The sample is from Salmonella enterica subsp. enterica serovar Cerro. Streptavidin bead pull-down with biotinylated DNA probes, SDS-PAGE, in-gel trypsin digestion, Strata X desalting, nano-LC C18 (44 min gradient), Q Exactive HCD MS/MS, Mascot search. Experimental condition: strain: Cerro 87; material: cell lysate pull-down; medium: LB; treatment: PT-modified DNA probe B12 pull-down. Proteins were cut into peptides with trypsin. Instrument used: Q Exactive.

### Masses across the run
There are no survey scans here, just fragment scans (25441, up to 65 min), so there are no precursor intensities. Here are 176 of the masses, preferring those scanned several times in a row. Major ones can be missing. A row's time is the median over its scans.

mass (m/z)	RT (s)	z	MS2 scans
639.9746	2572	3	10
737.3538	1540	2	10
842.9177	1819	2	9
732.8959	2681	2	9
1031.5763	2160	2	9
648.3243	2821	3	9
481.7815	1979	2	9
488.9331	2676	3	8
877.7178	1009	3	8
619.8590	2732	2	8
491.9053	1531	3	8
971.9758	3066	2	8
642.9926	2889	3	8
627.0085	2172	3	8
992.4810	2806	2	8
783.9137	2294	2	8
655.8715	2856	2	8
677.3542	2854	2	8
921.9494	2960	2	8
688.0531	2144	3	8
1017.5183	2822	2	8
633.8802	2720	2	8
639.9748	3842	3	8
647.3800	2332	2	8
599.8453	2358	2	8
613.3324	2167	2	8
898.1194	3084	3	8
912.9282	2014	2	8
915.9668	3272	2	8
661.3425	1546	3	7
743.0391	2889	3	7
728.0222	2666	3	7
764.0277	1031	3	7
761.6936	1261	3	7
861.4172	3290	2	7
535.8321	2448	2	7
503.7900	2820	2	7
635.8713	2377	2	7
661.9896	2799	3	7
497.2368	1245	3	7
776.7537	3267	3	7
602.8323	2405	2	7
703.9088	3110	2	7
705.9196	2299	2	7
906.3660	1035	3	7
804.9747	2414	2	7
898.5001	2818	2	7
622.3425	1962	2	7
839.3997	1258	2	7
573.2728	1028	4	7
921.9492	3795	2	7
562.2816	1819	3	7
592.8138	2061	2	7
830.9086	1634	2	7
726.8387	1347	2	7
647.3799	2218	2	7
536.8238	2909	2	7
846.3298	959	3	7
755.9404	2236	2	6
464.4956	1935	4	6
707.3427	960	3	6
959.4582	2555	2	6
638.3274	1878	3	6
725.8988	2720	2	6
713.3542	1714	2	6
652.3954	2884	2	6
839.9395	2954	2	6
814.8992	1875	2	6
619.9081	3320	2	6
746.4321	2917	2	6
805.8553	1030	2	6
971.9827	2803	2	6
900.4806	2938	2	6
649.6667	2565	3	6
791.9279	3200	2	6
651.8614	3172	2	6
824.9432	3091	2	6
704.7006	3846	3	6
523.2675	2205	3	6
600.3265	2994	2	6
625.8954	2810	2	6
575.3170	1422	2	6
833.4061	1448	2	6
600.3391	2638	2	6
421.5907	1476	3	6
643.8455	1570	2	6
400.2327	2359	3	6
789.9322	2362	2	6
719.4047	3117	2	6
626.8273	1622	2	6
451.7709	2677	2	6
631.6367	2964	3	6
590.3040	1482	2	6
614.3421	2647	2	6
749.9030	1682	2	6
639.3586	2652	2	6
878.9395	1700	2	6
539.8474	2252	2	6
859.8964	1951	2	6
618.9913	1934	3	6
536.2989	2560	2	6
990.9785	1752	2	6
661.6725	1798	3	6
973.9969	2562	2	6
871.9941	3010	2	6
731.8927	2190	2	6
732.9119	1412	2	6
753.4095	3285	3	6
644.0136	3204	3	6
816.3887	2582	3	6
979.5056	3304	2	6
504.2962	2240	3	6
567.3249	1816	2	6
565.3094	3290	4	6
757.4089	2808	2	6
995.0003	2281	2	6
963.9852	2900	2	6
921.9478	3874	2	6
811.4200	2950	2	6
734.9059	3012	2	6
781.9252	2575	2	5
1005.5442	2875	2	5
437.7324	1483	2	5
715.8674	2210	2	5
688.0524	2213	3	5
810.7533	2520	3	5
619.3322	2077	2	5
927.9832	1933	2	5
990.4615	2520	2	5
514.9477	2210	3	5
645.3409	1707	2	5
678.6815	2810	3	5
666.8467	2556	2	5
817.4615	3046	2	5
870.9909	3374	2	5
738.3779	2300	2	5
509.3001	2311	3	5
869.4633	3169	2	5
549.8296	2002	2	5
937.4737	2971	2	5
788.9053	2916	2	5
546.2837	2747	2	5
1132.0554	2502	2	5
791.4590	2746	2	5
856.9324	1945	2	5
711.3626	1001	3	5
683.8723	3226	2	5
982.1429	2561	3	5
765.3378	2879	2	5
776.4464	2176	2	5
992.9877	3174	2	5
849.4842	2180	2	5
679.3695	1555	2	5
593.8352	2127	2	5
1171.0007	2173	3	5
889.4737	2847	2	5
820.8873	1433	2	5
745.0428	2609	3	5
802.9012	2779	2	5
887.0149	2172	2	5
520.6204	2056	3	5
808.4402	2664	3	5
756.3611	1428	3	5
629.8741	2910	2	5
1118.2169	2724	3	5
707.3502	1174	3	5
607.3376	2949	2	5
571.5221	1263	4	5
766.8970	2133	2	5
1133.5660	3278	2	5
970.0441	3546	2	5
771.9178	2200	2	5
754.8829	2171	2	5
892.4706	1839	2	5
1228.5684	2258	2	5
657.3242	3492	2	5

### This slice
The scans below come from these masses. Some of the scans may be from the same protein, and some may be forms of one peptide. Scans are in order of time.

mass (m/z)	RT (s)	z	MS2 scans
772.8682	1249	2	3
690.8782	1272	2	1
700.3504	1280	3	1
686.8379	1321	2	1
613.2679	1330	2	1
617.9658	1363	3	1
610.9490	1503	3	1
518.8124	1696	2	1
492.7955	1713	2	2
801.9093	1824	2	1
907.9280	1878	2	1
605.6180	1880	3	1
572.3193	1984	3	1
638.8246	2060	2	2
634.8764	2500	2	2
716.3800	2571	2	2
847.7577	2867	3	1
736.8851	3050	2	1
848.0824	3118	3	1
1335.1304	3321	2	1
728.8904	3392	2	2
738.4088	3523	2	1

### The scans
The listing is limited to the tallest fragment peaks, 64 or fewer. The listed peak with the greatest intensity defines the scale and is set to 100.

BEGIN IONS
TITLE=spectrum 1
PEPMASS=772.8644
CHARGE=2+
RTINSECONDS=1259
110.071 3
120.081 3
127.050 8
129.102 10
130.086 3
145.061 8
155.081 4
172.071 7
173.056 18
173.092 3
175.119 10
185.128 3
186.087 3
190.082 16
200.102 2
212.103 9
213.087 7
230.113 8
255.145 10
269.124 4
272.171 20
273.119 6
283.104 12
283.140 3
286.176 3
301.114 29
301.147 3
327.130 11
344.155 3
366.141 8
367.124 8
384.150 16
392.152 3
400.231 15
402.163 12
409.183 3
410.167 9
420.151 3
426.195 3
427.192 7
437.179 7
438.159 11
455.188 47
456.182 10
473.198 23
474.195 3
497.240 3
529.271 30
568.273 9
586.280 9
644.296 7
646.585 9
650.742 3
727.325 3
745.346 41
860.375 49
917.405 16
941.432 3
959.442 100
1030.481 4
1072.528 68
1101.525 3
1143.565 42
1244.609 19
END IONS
Candidates: no reliable match

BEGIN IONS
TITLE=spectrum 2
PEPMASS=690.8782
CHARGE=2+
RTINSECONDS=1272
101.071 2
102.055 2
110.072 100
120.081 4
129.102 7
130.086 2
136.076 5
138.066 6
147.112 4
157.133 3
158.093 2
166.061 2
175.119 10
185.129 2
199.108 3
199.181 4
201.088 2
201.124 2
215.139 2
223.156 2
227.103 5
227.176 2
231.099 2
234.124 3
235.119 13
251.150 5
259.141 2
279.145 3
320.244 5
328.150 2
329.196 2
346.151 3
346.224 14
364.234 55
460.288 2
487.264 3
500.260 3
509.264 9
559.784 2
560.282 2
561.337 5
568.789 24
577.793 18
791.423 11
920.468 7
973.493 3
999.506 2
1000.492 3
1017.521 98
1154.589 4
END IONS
Candidates:
1. LLHPETETALTR - 99%
Assigned peaks:
* 110.072 = H immonium
* 1017.521 = y9
* 364.234 = b3
* 568.789 = y10-H2O++
* 577.793 = y10++
* 346.224 = b3-H2O
* 235.119 = internal HP
* 791.423 = y7
* 175.119 = y1
* 509.264 = y9++
* 920.468 = y8
* 561.337 = y5
* 251.150 = internal LH
* 227.103 = internal PE
* 199.181 = a2
* 1154.589 = y10
* 157.133 = internal AL-CO
* 1000.492 = y9-NH3
* 199.108 = internal PE-CO
* 500.260 = y9-H2O++
* 999.506 = y9-H2O
* 102.055 = E immonium
* 158.093 = y1-NH3
* 259.141 = y2-NH3
* 185.129 = internal AL
* 223.156 = internal LH-CO
* 328.150 = internal PET
* 215.139 = internal LT
* 227.176 = b2
* 460.288 = y4
* 231.099 = internal ET

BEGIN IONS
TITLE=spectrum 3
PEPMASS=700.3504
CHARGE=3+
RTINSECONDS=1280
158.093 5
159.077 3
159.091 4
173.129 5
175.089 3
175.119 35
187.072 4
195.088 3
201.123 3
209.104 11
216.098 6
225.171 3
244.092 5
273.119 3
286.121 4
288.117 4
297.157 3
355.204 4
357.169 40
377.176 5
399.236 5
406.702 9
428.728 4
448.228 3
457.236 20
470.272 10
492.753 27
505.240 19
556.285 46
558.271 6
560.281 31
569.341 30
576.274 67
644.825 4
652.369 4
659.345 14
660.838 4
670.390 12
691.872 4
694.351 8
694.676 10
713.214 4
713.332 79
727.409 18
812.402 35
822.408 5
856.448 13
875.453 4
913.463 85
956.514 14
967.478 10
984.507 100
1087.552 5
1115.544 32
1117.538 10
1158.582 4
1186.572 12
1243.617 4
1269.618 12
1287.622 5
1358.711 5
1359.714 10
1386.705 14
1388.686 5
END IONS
Candidates:
1. RIEAVTGEGAMATVHAQSDR - 99%
Assigned peaks:
* 984.507 = b10
* 913.463 = b9
* 713.332 = y6
* 576.274 = y5
* 357.169 = y6++
* 812.402 = y7
* 175.119 = y1
* 1115.544 = b11
* 569.341 = b5
* 492.753 = b10++
* 457.236 = b9++
* 505.240 = y4
* 727.409 = b7
* 1386.705 = b14
* 956.514 = a10
* 856.448 = b8
* 1186.572 = b12
* 1269.618 = b13-H2O
* 670.390 = b6
* 209.104 = internal HA
* 470.272 = b4
* 694.676 = p-NH3+++
* 967.478 = b10-NH3
* 406.702 = y7++
* 694.351 = p-H2O+++
* 558.271 = b11++
* 216.098 = internal QS
* 1287.622 = b13
* 1358.711 = a14
* 244.092 = internal GEG
* 399.236 = b3
* 1087.552 = a11
* 158.093 = y1-NH3
* 173.129 = internal VT-CO
* 377.176 = y3
* 355.204 = b7-H2O++
* 428.728 = b8++
* 187.072 = internal GE
* 288.117 = internal TGE
* 652.369 = b6-H2O
* 448.228 = b9-H2O++
* 159.077 = internal TG
* 201.123 = internal VT
* 273.119 = y2-NH3

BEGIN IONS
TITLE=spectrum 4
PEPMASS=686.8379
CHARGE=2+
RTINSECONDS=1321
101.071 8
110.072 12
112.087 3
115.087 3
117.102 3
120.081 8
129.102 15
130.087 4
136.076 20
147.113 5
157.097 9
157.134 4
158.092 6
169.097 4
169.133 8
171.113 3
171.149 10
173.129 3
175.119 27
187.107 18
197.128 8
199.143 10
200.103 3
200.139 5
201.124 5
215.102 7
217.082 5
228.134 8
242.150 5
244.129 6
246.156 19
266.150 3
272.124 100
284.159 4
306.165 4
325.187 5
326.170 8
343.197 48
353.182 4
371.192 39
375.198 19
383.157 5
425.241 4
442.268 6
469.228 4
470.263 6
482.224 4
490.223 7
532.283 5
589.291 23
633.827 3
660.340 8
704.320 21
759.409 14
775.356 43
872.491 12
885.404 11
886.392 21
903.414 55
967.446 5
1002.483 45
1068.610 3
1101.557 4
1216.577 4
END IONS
Candidates:
1. VGDVVQADVDEAR - 99%
Assigned peaks:
* 272.124 = b3
* 903.414 = y8
* 343.197 = a4
* 1002.483 = y9
* 775.356 = y7
* 371.192 = b4
* 175.119 = y1
* 589.291 = y5
* 886.392 = y8-NH3
* 704.320 = y6
* 375.198 = y3
* 246.156 = y2
* 187.107 = internal DV-CO
* 129.102 = a2
* 885.404 = y8-H2O
* 199.143 = internal VV
* 171.149 = internal VV-CO
* 157.097 = b2
* 228.134 = internal VQ
* 101.071 = Q immonium
* 490.223 = y4
* 215.102 = internal DV
* 442.268 = a5
* 470.263 = b5
* 158.092 = y1-NH3
* 244.129 = a3
* 200.139 = internal VQ-CO
* 1101.557 = y10
* 353.182 = b4-H2O
* 1216.577 = y11
* 200.103 = internal QA
* 112.087 = R-NH3 immonium
Further peaks fit a co-eluting peptide: TDSPVIVQASAGAR [z=2] - b2 217.082, y6 532.283, y7 660.340, y8 759.409, y9 872.491, y11 1068.610

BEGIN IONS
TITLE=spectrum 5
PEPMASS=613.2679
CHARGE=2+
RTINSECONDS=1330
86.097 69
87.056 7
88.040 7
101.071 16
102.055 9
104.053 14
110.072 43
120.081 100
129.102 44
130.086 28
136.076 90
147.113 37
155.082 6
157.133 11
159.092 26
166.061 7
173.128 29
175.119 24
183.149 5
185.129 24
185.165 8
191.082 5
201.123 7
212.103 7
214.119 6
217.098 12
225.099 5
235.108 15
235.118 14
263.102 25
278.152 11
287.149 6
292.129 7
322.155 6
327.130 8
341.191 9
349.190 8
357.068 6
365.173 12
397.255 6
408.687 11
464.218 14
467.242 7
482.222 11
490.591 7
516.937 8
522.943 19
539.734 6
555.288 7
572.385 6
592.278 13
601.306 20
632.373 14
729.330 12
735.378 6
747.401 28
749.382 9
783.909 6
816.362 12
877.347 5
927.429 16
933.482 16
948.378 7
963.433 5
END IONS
Candidates:
1. FDFSHNEAMK - 99%
Assigned peaks:
* 120.081 = F immonium
* 129.102 = y1-H2O
* 110.072 = H immonium
* 147.113 = y1
* 130.086 = y1-NH3
* 263.102 = b2
* 235.108 = a2
* 104.053 = M immonium
* 592.278 = y5
* 816.362 = y7
* 729.330 = y6
* 365.173 = y6++
* 408.687 = y7++
* 482.222 = y8++
* 278.152 = y2
* 102.055 = E immonium
* 349.190 = y3
* 948.378 = b8
* 87.056 = N immonium
* 88.040 = D immonium
* 539.734 = y9++
* 963.433 = y8
* 877.347 = b7

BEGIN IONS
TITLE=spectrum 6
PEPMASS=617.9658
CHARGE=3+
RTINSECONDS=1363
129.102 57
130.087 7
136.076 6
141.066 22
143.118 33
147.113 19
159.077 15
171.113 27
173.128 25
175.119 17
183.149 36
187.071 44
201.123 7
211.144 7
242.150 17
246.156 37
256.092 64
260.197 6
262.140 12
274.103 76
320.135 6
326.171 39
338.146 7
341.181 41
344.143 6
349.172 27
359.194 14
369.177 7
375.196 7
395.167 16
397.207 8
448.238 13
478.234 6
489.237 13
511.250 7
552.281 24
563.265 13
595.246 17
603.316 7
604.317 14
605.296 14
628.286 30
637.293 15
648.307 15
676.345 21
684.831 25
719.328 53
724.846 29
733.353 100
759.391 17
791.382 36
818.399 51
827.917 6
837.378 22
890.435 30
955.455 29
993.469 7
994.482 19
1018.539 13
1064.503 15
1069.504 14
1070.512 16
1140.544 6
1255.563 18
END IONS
Candidates:
1. ADSLPLDANHVNTEEAR - 99%
Assigned peaks:
* 733.353 = y13++
* 274.103 = b3
* 256.092 = b3-H2O
* 719.328 = y6
* 818.399 = y7
* 187.071 = b2
* 326.171 = internal PLD
* 246.156 = y2
* 183.149 = internal LP-CO
* 628.286 = y11++
* 955.455 = y8
* 724.846 = y13-NH3++
* 173.128 = internal SL-CO
* 684.831 = y12++
* 1255.563 = y11
* 175.119 = y1
* 1070.512 = y9 M+1
* 648.307 = internal PLDANH
* 159.077 = a2
* 605.296 = y5
* 1069.504 = y9
* 397.207 = internal PLDA
* 375.196 = y3
* 201.123 = internal SL
* 369.177 = b4-H2O
* 211.144 = internal LP
* 511.250 = internal PLDAN
* 1140.544 = y10
* 478.234 = y8++

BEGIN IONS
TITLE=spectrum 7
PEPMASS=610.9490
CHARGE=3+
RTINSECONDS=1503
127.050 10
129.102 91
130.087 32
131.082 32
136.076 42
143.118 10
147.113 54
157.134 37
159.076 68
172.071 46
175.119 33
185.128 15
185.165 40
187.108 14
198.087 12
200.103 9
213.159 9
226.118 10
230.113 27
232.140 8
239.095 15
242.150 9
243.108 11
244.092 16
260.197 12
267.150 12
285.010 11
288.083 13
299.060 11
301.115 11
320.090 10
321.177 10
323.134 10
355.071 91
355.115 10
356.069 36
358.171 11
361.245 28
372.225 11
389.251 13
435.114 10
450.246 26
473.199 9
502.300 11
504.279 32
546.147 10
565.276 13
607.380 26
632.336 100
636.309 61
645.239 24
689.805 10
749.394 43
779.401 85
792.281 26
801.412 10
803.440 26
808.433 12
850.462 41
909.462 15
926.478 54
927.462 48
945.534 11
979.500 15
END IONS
Candidates:
1. TGAQDGDM(+15.99)IFFGADNKK - 99%
Assigned peaks:
* 632.336 = y6
* 129.102 = y1-H2O
* 779.401 = y7
* 159.076 = b2
* 147.113 = y1
* 926.478 = y8
* 504.279 = y4
* 130.087 = y1-NH3
* 131.082 = a2
* 230.113 = b3
* 792.281 = b8
* 645.239 = b7
* 244.092 = internal GAD
* 389.251 = y3
* 288.083 = internal DGD
* 372.225 = y3-NH3
* 358.171 = b4
* 301.115 = internal QDG
* 320.090 = internal GDM(+15.99)
* 473.199 = b5

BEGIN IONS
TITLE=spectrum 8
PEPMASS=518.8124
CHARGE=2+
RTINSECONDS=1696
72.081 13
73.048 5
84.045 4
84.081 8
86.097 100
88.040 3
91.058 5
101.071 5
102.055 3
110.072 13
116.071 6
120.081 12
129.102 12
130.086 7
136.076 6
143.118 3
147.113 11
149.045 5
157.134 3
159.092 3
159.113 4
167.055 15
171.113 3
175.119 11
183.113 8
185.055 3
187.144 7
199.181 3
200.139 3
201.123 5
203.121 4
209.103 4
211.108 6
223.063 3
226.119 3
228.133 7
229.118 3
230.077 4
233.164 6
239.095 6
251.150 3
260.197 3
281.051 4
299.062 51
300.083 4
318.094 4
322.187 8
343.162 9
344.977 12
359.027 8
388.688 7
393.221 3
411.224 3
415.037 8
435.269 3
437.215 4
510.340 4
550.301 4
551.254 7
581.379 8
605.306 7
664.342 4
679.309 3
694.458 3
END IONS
Candidates:
1. LNDIAHLLK - 99%
Assigned peaks:
* 86.097 = L/I immonium
* 110.072 = H immonium
* 129.102 = y1-H2O
* 147.113 = y1
* 343.162 = b3
* 84.081 = K-NH3 immonium
* 322.187 = internal IAH
* 581.379 = y5
* 130.086 = y1-NH3
* 228.133 = b2
* 211.108 = b2-NH3
* 437.215 = internal DIAH
* 510.340 = y4
* 664.342 = b6
* 694.458 = y6
* 260.197 = y2
* 200.139 = a2
* 88.040 = D immonium
* 435.269 = internal IAHL

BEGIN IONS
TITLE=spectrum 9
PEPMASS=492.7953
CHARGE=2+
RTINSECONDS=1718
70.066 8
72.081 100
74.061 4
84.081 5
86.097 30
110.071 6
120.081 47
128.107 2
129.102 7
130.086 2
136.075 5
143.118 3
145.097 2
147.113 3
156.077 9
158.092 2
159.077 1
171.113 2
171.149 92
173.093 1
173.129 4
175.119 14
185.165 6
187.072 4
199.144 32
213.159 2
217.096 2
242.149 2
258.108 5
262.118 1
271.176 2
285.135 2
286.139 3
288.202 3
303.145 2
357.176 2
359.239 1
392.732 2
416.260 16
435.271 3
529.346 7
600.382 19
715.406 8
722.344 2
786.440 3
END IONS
Candidates:
1. VVADALGALR - 99%
Assigned peaks:
* 72.081 = V immonium
* 171.149 = a2
* 199.144 = b2
* 86.097 = L/I immonium
* 600.382 = y6
* 416.260 = y4
* 175.119 = y1
* 715.406 = y7
* 529.346 = y5
* 258.108 = internal ADA
* 187.072 = internal AD
* 786.440 = y8
* 143.118 = internal VA-CO
* 286.139 = internal VAD
* 288.202 = y2
* 171.113 = internal VA
* 357.176 = internal VADA
* 271.176 = y2-NH3
* 242.149 = internal ALG
* 158.092 = y1-NH3
* 159.077 = internal AD-CO
* 359.239 = y3

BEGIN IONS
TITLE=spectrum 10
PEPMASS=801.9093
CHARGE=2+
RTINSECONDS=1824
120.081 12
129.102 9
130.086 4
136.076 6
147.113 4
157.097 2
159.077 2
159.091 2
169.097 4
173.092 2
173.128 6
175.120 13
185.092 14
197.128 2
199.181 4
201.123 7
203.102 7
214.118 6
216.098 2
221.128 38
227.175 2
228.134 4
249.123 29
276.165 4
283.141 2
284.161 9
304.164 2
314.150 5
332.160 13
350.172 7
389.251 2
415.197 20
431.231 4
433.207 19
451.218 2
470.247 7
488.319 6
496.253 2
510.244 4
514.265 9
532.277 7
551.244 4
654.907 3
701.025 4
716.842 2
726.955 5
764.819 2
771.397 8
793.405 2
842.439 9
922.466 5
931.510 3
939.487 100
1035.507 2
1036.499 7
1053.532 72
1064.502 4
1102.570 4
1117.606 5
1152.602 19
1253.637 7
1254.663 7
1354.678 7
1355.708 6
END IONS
Candidates: not identified

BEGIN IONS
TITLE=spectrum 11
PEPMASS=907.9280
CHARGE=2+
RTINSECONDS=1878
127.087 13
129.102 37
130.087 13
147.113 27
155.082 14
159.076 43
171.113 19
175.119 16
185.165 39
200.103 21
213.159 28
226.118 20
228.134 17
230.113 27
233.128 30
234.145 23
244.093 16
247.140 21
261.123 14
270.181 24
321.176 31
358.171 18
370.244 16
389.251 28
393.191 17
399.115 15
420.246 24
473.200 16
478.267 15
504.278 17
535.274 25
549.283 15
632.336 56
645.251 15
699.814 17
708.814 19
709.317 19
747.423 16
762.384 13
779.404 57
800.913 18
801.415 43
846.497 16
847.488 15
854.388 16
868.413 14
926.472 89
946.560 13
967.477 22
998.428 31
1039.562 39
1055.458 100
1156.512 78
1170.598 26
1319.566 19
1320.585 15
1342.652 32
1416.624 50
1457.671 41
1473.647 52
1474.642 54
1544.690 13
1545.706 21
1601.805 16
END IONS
Relative to scan 7, the neutral mass is about 15.98 Da lighter. Recurring here: scan 7's b5, b7, y1, y3, y4, y6, y7 and y8.
Candidates:
1. TGAQDGDMIFFGADNKK - 90%
Assigned peaks:
* 926.472 = y8
* 779.404 = y7
* 632.336 = y6
* 159.076 = b2
* 1457.671 = y13
* 1039.562 = y9
* 129.102 = y1-H2O
* 1342.652 = y12
* 389.251 = y3
* 230.113 = b3
* 147.113 = y1
* 1170.598 = y10
* 358.171 = b4
* 504.278 = y4
* 244.093 = internal GAD
* 473.200 = b5
* 645.251 = b7
* 762.384 = y7-NH3
* 130.087 = y1-NH3

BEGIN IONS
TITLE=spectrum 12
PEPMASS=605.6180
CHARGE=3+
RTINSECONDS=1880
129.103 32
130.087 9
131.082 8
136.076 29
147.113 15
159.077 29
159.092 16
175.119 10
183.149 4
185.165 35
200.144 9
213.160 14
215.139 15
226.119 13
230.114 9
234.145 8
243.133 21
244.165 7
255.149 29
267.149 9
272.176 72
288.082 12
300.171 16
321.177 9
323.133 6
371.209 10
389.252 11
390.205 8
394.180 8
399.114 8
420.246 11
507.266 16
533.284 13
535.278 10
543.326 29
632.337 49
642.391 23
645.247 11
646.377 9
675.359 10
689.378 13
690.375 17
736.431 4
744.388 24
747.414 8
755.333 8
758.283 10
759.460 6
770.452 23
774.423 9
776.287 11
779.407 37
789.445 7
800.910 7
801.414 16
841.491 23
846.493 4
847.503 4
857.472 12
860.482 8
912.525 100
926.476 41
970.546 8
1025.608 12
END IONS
The same neutral mass as scan 11, in a different charge state and at about the same time. Recurring here: that scan's b2, b3, b7, y1, y3, y6, y7 and y8.
Candidates:
1. TGAQDGDMIFFGADNKK - 99%
Assigned peaks:
* 632.337 = y6
* 926.476 = y8
* 779.407 = y7
* 129.103 = y1-H2O
* 159.077 = b2
* 147.113 = y1
* 288.082 = internal DGD
* 389.252 = y3
* 776.287 = b8
* 645.247 = b7
* 758.283 = b8-H2O
* 130.087 = y1-NH3
* 230.114 = b3
* 131.082 = a2
* 390.205 = y7++
Further peaks fit a co-eluting peptide: WIAAQVGPTLR [z=2] - y1 175.119, b2 300.171, b3 371.209, y5 543.326, y6 642.391, y7 770.452, y8 841.491, y9 912.525, y10 1025.608

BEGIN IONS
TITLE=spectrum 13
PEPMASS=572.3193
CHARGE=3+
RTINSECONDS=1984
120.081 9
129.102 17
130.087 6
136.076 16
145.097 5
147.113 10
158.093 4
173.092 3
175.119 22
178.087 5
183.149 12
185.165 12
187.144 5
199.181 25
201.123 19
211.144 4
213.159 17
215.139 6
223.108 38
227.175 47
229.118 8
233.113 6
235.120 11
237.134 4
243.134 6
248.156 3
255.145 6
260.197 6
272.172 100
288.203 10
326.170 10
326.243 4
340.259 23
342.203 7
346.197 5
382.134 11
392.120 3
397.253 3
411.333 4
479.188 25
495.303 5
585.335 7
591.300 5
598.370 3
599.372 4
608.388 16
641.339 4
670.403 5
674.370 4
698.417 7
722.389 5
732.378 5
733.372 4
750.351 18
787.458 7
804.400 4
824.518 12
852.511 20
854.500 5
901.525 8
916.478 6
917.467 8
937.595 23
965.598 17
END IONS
Candidates:
1. RPIQLPFIPHEDPR - 75%
Assigned peaks:
* 272.172 = y2
* 479.188 = internal PHED
* 937.595 = a8
* 175.119 = y1
* 852.511 = b7
* 750.351 = y6
* 965.598 = b8
* 608.388 = b5
* 824.518 = a7
* 382.134 = internal HED
* 120.081 = F immonium
* 255.145 = y2-NH3
* 495.303 = b4
* 722.389 = b12++
* 158.093 = y1-NH3
* 237.134 = b2-NH3
* 248.156 = b4++

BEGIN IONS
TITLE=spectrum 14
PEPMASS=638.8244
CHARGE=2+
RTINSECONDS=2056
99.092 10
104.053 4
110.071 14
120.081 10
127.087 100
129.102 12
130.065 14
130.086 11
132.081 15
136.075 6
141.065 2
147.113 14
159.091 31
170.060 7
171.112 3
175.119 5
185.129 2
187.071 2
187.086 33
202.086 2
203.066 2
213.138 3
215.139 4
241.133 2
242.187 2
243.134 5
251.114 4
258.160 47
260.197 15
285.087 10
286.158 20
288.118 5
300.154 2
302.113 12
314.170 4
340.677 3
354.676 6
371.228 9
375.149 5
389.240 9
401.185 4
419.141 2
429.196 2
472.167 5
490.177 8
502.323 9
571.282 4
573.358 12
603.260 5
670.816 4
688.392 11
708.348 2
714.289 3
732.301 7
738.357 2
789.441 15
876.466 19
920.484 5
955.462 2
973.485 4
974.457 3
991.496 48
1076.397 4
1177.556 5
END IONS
Candidates:
1. VWDSTDALELK - 99%
Assigned peaks:
* 991.496 = y9
* 258.160 = a2
* 159.091 = W immonium
* 286.158 = b2
* 876.466 = y8
* 789.441 = y7
* 260.197 = y2
* 147.113 = y1
* 129.102 = y1-H2O
* 302.113 = internal WD
* 573.358 = y5
* 130.086 = y1-NH3
* 688.392 = y6
* 371.228 = y3-H2O
* 502.323 = y4
* 389.240 = y3
* 243.134 = internal LE
* 288.118 = internal TDA
* 1177.556 = y10
* 375.149 = internal STDA
* 401.185 = b3
* 215.139 = internal LE-CO
* 973.485 = y9-H2O
* 314.170 = internal ALE
* 974.457 = y9-NH3
* 187.071 = internal DA
* 242.187 = y2-H2O
* 185.129 = internal AL
* 419.141 = internal DSTD
* 429.196 = internal DALE
* 300.154 = internal DAL
* 203.066 = internal DS

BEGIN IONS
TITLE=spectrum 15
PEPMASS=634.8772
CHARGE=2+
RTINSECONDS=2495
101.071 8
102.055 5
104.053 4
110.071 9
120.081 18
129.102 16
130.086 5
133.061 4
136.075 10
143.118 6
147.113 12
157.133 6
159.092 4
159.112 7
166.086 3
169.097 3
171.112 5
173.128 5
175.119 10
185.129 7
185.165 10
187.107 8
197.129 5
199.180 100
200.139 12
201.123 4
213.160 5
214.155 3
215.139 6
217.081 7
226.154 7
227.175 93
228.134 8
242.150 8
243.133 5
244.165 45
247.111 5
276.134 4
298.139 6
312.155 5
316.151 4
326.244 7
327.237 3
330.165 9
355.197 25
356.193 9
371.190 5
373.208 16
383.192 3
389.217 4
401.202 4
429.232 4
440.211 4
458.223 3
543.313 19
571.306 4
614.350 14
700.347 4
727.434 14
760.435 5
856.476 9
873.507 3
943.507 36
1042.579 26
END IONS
Candidates:
1. LLVSELAGIEPK - 99%
Assigned peaks:
* 199.180 = a2
* 227.175 = b2
* 244.165 = y2
* 943.507 = y9
* 1042.579 = y10
* 355.197 = y3-H2O
* 543.313 = y5
* 129.102 = y1-H2O
* 373.208 = y3
* 727.434 = y7
* 614.350 = y6
* 147.113 = y1
* 185.165 = internal LV-CO
* 330.165 = internal SEL
* 856.476 = y8
* 187.107 = internal VS
* 242.150 = internal LAG
* 226.154 = y2-H2O
* 185.129 = internal LA
* 159.112 = internal VS-CO
* 326.244 = b3
* 217.081 = internal SE
* 215.139 = internal EL-CO
* 157.133 = internal LA-CO
* 298.139 = internal VSE-H2O
* 143.118 = internal GI-CO
* 171.112 = internal GI
* 312.155 = internal SEL-H2O
* 102.055 = E immonium
* 243.133 = internal EL
* 371.190 = internal ELAG
* 213.160 = internal LV
* 130.086 = y1-NH3
* 429.232 = internal LVSE
* 401.202 = internal SELA
* 316.151 = internal VSE
* 169.097 = internal VS-H2O

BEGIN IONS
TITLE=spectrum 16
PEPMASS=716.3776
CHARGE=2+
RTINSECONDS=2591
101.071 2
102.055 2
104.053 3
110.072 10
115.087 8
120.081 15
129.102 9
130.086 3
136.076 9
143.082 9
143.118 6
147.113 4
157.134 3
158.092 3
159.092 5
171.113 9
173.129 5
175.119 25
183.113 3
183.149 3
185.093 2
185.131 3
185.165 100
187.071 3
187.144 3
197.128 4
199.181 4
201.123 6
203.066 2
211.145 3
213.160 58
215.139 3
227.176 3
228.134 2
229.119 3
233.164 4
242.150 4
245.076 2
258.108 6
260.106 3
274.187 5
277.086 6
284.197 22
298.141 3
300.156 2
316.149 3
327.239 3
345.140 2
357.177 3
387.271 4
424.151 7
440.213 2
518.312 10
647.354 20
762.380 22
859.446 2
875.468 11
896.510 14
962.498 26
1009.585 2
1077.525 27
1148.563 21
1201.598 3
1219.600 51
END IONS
Candidates:
1. LVAADSLDEMLVR - 99%
Assigned peaks:
* 185.165 = a2
* 213.160 = b2
* 1219.600 = y11
* 1077.525 = y9
* 962.498 = y8
* 175.119 = y1
* 284.197 = b3
* 762.380 = y6
* 1148.563 = y10
* 647.354 = y5
* 875.468 = y7
* 518.312 = y4
* 143.082 = internal AA
* 171.113 = internal VA
* 115.087 = internal AA-CO
* 258.108 = internal AAD
* 201.123 = internal SL
* 143.118 = internal VA-CO
* 274.187 = y2
* 173.129 = internal SL-CO
* 387.271 = y3
* 242.150 = internal VAA
* 104.053 = M immonium
* 298.141 = internal DSL-H2O
* 229.119 = internal LD
* 187.071 = internal AD
* 357.177 = internal VAAD
* 158.092 = y1-NH3
* 183.113 = internal SL-H2O
* 316.149 = internal DSL
* 1201.598 = y11-H2O
* 102.055 = E immonium
* 245.076 = internal DE
* 203.066 = internal DS
* 345.140 = internal AADS

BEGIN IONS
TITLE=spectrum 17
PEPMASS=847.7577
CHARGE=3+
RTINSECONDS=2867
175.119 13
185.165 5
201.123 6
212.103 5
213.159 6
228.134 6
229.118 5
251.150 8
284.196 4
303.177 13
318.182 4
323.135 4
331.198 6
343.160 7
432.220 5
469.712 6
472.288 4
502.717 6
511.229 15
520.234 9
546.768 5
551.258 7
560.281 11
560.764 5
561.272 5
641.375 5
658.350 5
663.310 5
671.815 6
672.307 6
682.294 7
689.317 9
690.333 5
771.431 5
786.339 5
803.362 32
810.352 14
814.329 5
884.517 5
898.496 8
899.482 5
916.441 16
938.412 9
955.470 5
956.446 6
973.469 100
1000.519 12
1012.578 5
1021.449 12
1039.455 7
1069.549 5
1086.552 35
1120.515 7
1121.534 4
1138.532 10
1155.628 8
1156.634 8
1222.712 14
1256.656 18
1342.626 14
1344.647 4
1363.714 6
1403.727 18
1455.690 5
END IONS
Candidates:
1. IHNGEMQQTVFGILGINEQEQR - 99%
Assigned peaks:
* 973.469 = y8
* 1086.552 = y9
* 803.362 = y6
* 1256.656 = y11
* 1403.727 = y12
* 916.441 = y7
* 511.229 = b9-H2O++
* 1342.626 = b12
* 810.352 = b7
* 175.119 = y1
* 303.177 = y2
* 1021.449 = b9-H2O
* 560.281 = y4
* 1138.532 = b10
* 520.234 = b9++
* 689.317 = y5
* 938.412 = b8
* 251.150 = b2
* 1039.455 = b9
* 682.294 = b6
* 1120.515 = b10-H2O
* 551.258 = b5
* 956.446 = y8-NH3
* 201.123 = internal TV
* 671.815 = b12++
* 228.134 = internal IN
* 469.712 = b8++
* 432.220 = y3
* 1455.690 = b13
* 560.764 = b10-H2O++
* 786.339 = y6-NH3
* 955.470 = y8-H2O
* 284.196 = internal GIL
* 318.182 = internal FGI

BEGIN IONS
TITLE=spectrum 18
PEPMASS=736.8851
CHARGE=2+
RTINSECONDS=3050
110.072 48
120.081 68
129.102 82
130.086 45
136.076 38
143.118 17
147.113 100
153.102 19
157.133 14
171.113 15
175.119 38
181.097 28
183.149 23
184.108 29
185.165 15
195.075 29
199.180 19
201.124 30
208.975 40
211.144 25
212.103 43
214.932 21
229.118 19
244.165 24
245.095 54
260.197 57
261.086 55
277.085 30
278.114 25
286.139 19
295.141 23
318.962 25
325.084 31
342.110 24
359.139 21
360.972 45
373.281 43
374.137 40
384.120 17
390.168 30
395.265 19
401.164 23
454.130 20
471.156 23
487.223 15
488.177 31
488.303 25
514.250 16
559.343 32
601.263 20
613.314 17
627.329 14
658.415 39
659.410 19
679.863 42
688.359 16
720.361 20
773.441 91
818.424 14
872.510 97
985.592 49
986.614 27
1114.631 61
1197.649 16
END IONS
Candidates:
1. NPM(+15.99)ELVDVADLLK - 99%
Assigned peaks:
* 147.113 = y1
* 872.510 = y8
* 773.441 = y7
* 129.102 = y1-H2O
* 1114.631 = y10
* 260.197 = y2
* 245.095 = internal PM(+15.99)
* 985.592 = y9
* 130.086 = y1-NH3
* 212.103 = b2
* 373.281 = y3
* 679.863 = y12++
* 374.137 = internal PM(+15.99)E
* 658.415 = y6
* 559.343 = y5
* 488.177 = b4
* 277.085 = internal M(+15.99)E
* 201.124 = internal DL-CO
* 390.168 = internal M(+15.99)EL
* 184.108 = a2
* 195.075 = b2-NH3
* 488.303 = y4
* 342.110 = b3-NH3
* 471.156 = b4-NH3
* 295.141 = b3-CH4SO
* 401.164 = internal DVAD
* 359.139 = b3
* 601.263 = b5
* 286.139 = internal DVA
* 229.118 = internal DL
* 143.118 = internal VA-CO
* 487.223 = internal PM(+15.99)EL
* 171.113 = internal VA

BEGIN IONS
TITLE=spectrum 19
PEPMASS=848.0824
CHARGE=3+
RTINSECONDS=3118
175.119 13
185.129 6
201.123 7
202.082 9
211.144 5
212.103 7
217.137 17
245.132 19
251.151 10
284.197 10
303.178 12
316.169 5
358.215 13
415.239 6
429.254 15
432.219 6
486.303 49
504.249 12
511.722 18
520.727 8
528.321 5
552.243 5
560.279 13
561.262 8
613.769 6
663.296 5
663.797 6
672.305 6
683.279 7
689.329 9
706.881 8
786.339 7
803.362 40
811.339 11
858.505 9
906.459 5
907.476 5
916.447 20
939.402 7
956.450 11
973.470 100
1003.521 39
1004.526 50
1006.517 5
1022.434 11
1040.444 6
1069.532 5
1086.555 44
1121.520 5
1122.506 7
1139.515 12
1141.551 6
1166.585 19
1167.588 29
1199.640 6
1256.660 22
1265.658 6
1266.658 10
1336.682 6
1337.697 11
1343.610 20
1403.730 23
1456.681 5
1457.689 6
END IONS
Compared with scan 17, this peptide measures about 0.97 Da heavier. The peaks in common include scan 17's y4, y5, y6, y7, y8, y9, y11 and y12. Shifted by that mass: that scan's b5 to 552.243, b6 to 683.279, b7 to 811.339, b8 to 939.402, b9 to 1040.444.
Candidates:
1. IHN(+0.98)GEMQQTVFGILGINEQEQR - 95%
Assigned peaks:
* 973.470 = y8
* 1086.555 = y9
* 803.362 = y6
* 1403.730 = y12
* 1256.660 = y11
* 1343.610 = b12
* 916.447 = y7
* 511.722 = b9-H2O++
* 560.279 = y4
* 175.119 = y1
* 303.178 = y2
* 1139.515 = b10
* 956.450 = y8-NH3
* 811.339 = b7
* 1022.434 = b9-H2O
* 284.197 = internal GIL
* 251.151 = b2
* 689.329 = y5
* 520.727 = b9++
* 561.262 = b10-H2O++
* 201.123 = internal TV
* 212.103 = b4++
* 683.279 = b6
* 786.339 = y6-NH3
* 939.402 = b8
* 1040.444 = b9
* 1199.640 = y10
* 672.305 = b12++
* 663.797 = b12-NH3++
* 432.219 = y3
* 1457.689 = b13 M+1
* 663.296 = b12-H2O++
* 1456.681 = b13
* 1069.532 = y9-NH3
* 552.243 = b5

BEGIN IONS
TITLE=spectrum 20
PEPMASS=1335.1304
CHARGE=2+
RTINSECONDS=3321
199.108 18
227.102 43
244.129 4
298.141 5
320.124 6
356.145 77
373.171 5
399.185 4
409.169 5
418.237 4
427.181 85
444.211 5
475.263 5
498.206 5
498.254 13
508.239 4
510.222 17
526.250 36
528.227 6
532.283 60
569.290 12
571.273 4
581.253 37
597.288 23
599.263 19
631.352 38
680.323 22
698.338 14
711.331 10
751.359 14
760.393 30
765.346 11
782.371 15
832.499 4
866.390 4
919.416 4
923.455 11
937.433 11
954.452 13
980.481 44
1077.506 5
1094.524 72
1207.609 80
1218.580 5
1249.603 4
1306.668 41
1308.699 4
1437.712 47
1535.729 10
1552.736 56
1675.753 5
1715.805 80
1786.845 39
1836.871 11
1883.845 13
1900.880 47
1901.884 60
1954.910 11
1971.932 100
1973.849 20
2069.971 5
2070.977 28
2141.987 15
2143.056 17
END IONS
Candidates:
1. TAPEEAVANAYDMVINGYEVGGGSVR - 99%
Assigned peaks:
* 1971.932 = y19
* 427.181 = internal APEE
* 1715.805 = y16
* 1207.609 = y12
* 356.145 = internal PEE
* 1094.524 = y11
* 532.283 = y6
* 1901.884 = y18 M+1
* 1552.736 = y15
* 1437.712 = y14
* 1900.880 = y18
* 980.481 = y10
* 227.102 = internal PE
* 1306.668 = y13
* 1786.845 = y17
* 631.352 = y7
* 581.253 = b6-H2O
* 526.250 = internal PEEAV
* 760.393 = y8
* 2070.977 = y20
* 597.288 = internal PEEAVA
* 680.323 = b7-H2O
* 599.263 = b6
* 199.108 = internal PE-CO
* 510.222 = b5-H2O
* 2141.987 = y21
* 751.359 = b8-H2O
* 698.338 = b7
* 954.452 = b10
* 1883.845 = y18-NH3
* 937.433 = b10-NH3
* 923.455 = y9
* 1954.910 = y19-NH3
* 1535.729 = y15-NH3
* 528.227 = b5
* 1077.506 = y11-NH3
* 475.263 = y5
* 298.141 = internal APE
* 244.129 = internal GSV
* 418.237 = y4
* 866.390 = b9-NH3
* 399.185 = b4
* 571.273 = a6

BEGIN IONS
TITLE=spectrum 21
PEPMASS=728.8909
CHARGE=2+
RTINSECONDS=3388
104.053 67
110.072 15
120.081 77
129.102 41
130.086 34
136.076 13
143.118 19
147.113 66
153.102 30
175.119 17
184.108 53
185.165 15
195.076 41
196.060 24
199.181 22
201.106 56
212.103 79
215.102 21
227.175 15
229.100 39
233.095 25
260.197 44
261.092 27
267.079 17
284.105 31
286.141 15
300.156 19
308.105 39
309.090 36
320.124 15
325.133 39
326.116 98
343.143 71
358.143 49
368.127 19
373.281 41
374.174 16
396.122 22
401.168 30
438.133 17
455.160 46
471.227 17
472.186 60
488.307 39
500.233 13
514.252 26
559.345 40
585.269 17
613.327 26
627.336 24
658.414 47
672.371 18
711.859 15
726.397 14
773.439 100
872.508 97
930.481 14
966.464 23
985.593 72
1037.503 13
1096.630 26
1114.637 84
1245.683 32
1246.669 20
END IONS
Against scan 18, this peptide measures about 15.99 Da lighter. The peaks in common include scan 18's y3, y4, y5, y6, y7, y8, y9 and y10. Moved by the same mass: that scan's b3 to 343.143, b4 to 472.186, b5 to 585.269.
Candidates:
1. NPMELVDVADLLK - 99%
Assigned peaks:
* 773.439 = y7
* 326.116 = b3-NH3
* 872.508 = y8
* 1114.637 = y10
* 212.103 = b2
* 985.593 = y9
* 343.143 = b3
* 104.053 = M immonium
* 147.113 = y1
* 472.186 = b4
* 201.106 = internal PM-CO
* 184.108 = a2
* 358.143 = internal PME
* 658.414 = y6
* 455.160 = b4-NH3
* 260.197 = y2
* 195.076 = b2-NH3
* 373.281 = y3
* 129.102 = y1-H2O
* 559.345 = y5
* 229.100 = internal PM
* 325.133 = b3-H2O
* 488.307 = y4
* 130.086 = y1-NH3
* 1245.683 = y11
* 401.168 = internal DVAD
* 261.092 = internal ME
* 1096.630 = y10-H2O
* 233.095 = internal ME-CO
* 199.181 = internal LL-CO
* 215.102 = internal VD
* 300.156 = internal ADL
* 585.269 = b5
* 471.227 = internal PMEL
* 374.174 = internal MEL
* 286.141 = internal DVA
* 227.175 = internal LL

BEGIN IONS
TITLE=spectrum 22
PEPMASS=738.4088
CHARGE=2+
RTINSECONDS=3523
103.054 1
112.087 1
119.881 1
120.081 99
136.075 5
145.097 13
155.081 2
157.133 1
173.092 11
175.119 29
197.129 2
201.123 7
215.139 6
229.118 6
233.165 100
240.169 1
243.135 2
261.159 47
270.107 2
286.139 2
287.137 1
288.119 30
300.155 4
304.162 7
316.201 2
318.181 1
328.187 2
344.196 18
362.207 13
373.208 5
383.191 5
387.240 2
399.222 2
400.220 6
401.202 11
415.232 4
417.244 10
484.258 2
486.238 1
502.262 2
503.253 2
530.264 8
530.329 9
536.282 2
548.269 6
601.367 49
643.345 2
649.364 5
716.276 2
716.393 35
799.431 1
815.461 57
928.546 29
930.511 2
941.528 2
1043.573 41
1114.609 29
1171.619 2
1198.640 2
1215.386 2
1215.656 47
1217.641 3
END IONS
Candidates:
1. FLTADIVDAILER - 99%
Assigned peaks:
* 233.165 = a2
* 120.081 = F immonium
* 815.461 = y7
* 601.367 = y5
* 1215.656 = y11
* 261.159 = b2
* 1043.573 = y9
* 716.393 = y6
* 288.119 = internal TAD
* 1114.609 = y10
* 175.119 = y1
* 928.546 = y8
* 344.196 = b3-H2O
* 145.097 = internal TA-CO
* 362.207 = b3
* 401.202 = internal LTAD
* 173.092 = internal TA
* 417.244 = y3
* 530.329 = y4
* 530.264 = b5-H2O
* 201.123 = internal DI-CO
* 304.162 = y2
* 215.139 = internal LT
* 548.269 = b5
* 400.220 = y3-NH3
* 229.118 = internal DI
* 415.232 = b4-H2O
* 300.155 = internal ADI
* 270.107 = internal TAD-H2O
* 197.129 = internal LT-H2O
* 643.345 = b6-H2O
* 399.222 = internal ADIV
* 243.135 = internal LE
* 328.187 = internal DIV
* 286.139 = internal VDA
* 155.081 = internal TA-H2O
* 1198.640 = y11-NH3
* 287.137 = y2-NH3
* 112.087 = R-NH3 immonium

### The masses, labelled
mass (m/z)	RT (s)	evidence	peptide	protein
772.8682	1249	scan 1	unlabelled	-
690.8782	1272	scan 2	LLHPETETALTR	glnG
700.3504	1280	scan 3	RIEAVTGEGAMATVHAQSDR	alaS
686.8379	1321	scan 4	VGDVVQADVDEAR	a variant or close relative of alaS
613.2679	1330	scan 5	FDFSHNEAMK	alaS
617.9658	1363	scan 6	ADSLPLDANHVNTEEAR	aspS
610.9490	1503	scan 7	TGAQDGDM(+15.99)IFFGADNKK	aspS
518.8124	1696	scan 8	LNDIAHLLK	alaS
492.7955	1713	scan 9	VVADALGALR	aspS
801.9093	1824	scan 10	unlabelled	-
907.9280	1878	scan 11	TGAQDGDMIFFGADNKK	aspS
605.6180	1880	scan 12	TGAQDGDMIFFGADNKK	aspS
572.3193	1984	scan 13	RPIQLPFIPHEDPR (uncertain)	lpdA, if the peptide is right
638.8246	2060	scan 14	VWDSTDALELK	lpdA
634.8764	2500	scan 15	LLVSELAGIEPK	alaS
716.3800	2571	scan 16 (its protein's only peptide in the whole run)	LVAADSLDEMLVR	yigA (rests on one peptide)
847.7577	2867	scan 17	IHNGEMQQTVFGILGINEQEQR	aspS
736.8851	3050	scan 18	NPM(+15.99)ELVDVADLLK	aspS
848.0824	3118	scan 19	IHN(+0.98)GEMQQTVFGILGINEQEQR	aspS
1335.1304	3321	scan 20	TAPEEAVANAYDMVINGYEVGGGSVR	aspS
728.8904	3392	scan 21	NPMELVDVADLLK	aspS
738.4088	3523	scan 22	FLTADIVDAILER	a variant or close relative of aspS

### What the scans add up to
- Scans 3, 4, 5, 8 and 15: 5 peptides of Alanine--tRNA ligase (alaS, Q8ZMK6) or of its close relatives.
- Scans 6, 7, 9, 11, 12, 17, 18, 19, 20, 21 and 22: 7 peptides of Aspartate--tRNA ligase (aspS, Q8Z5W1) or of its close relatives.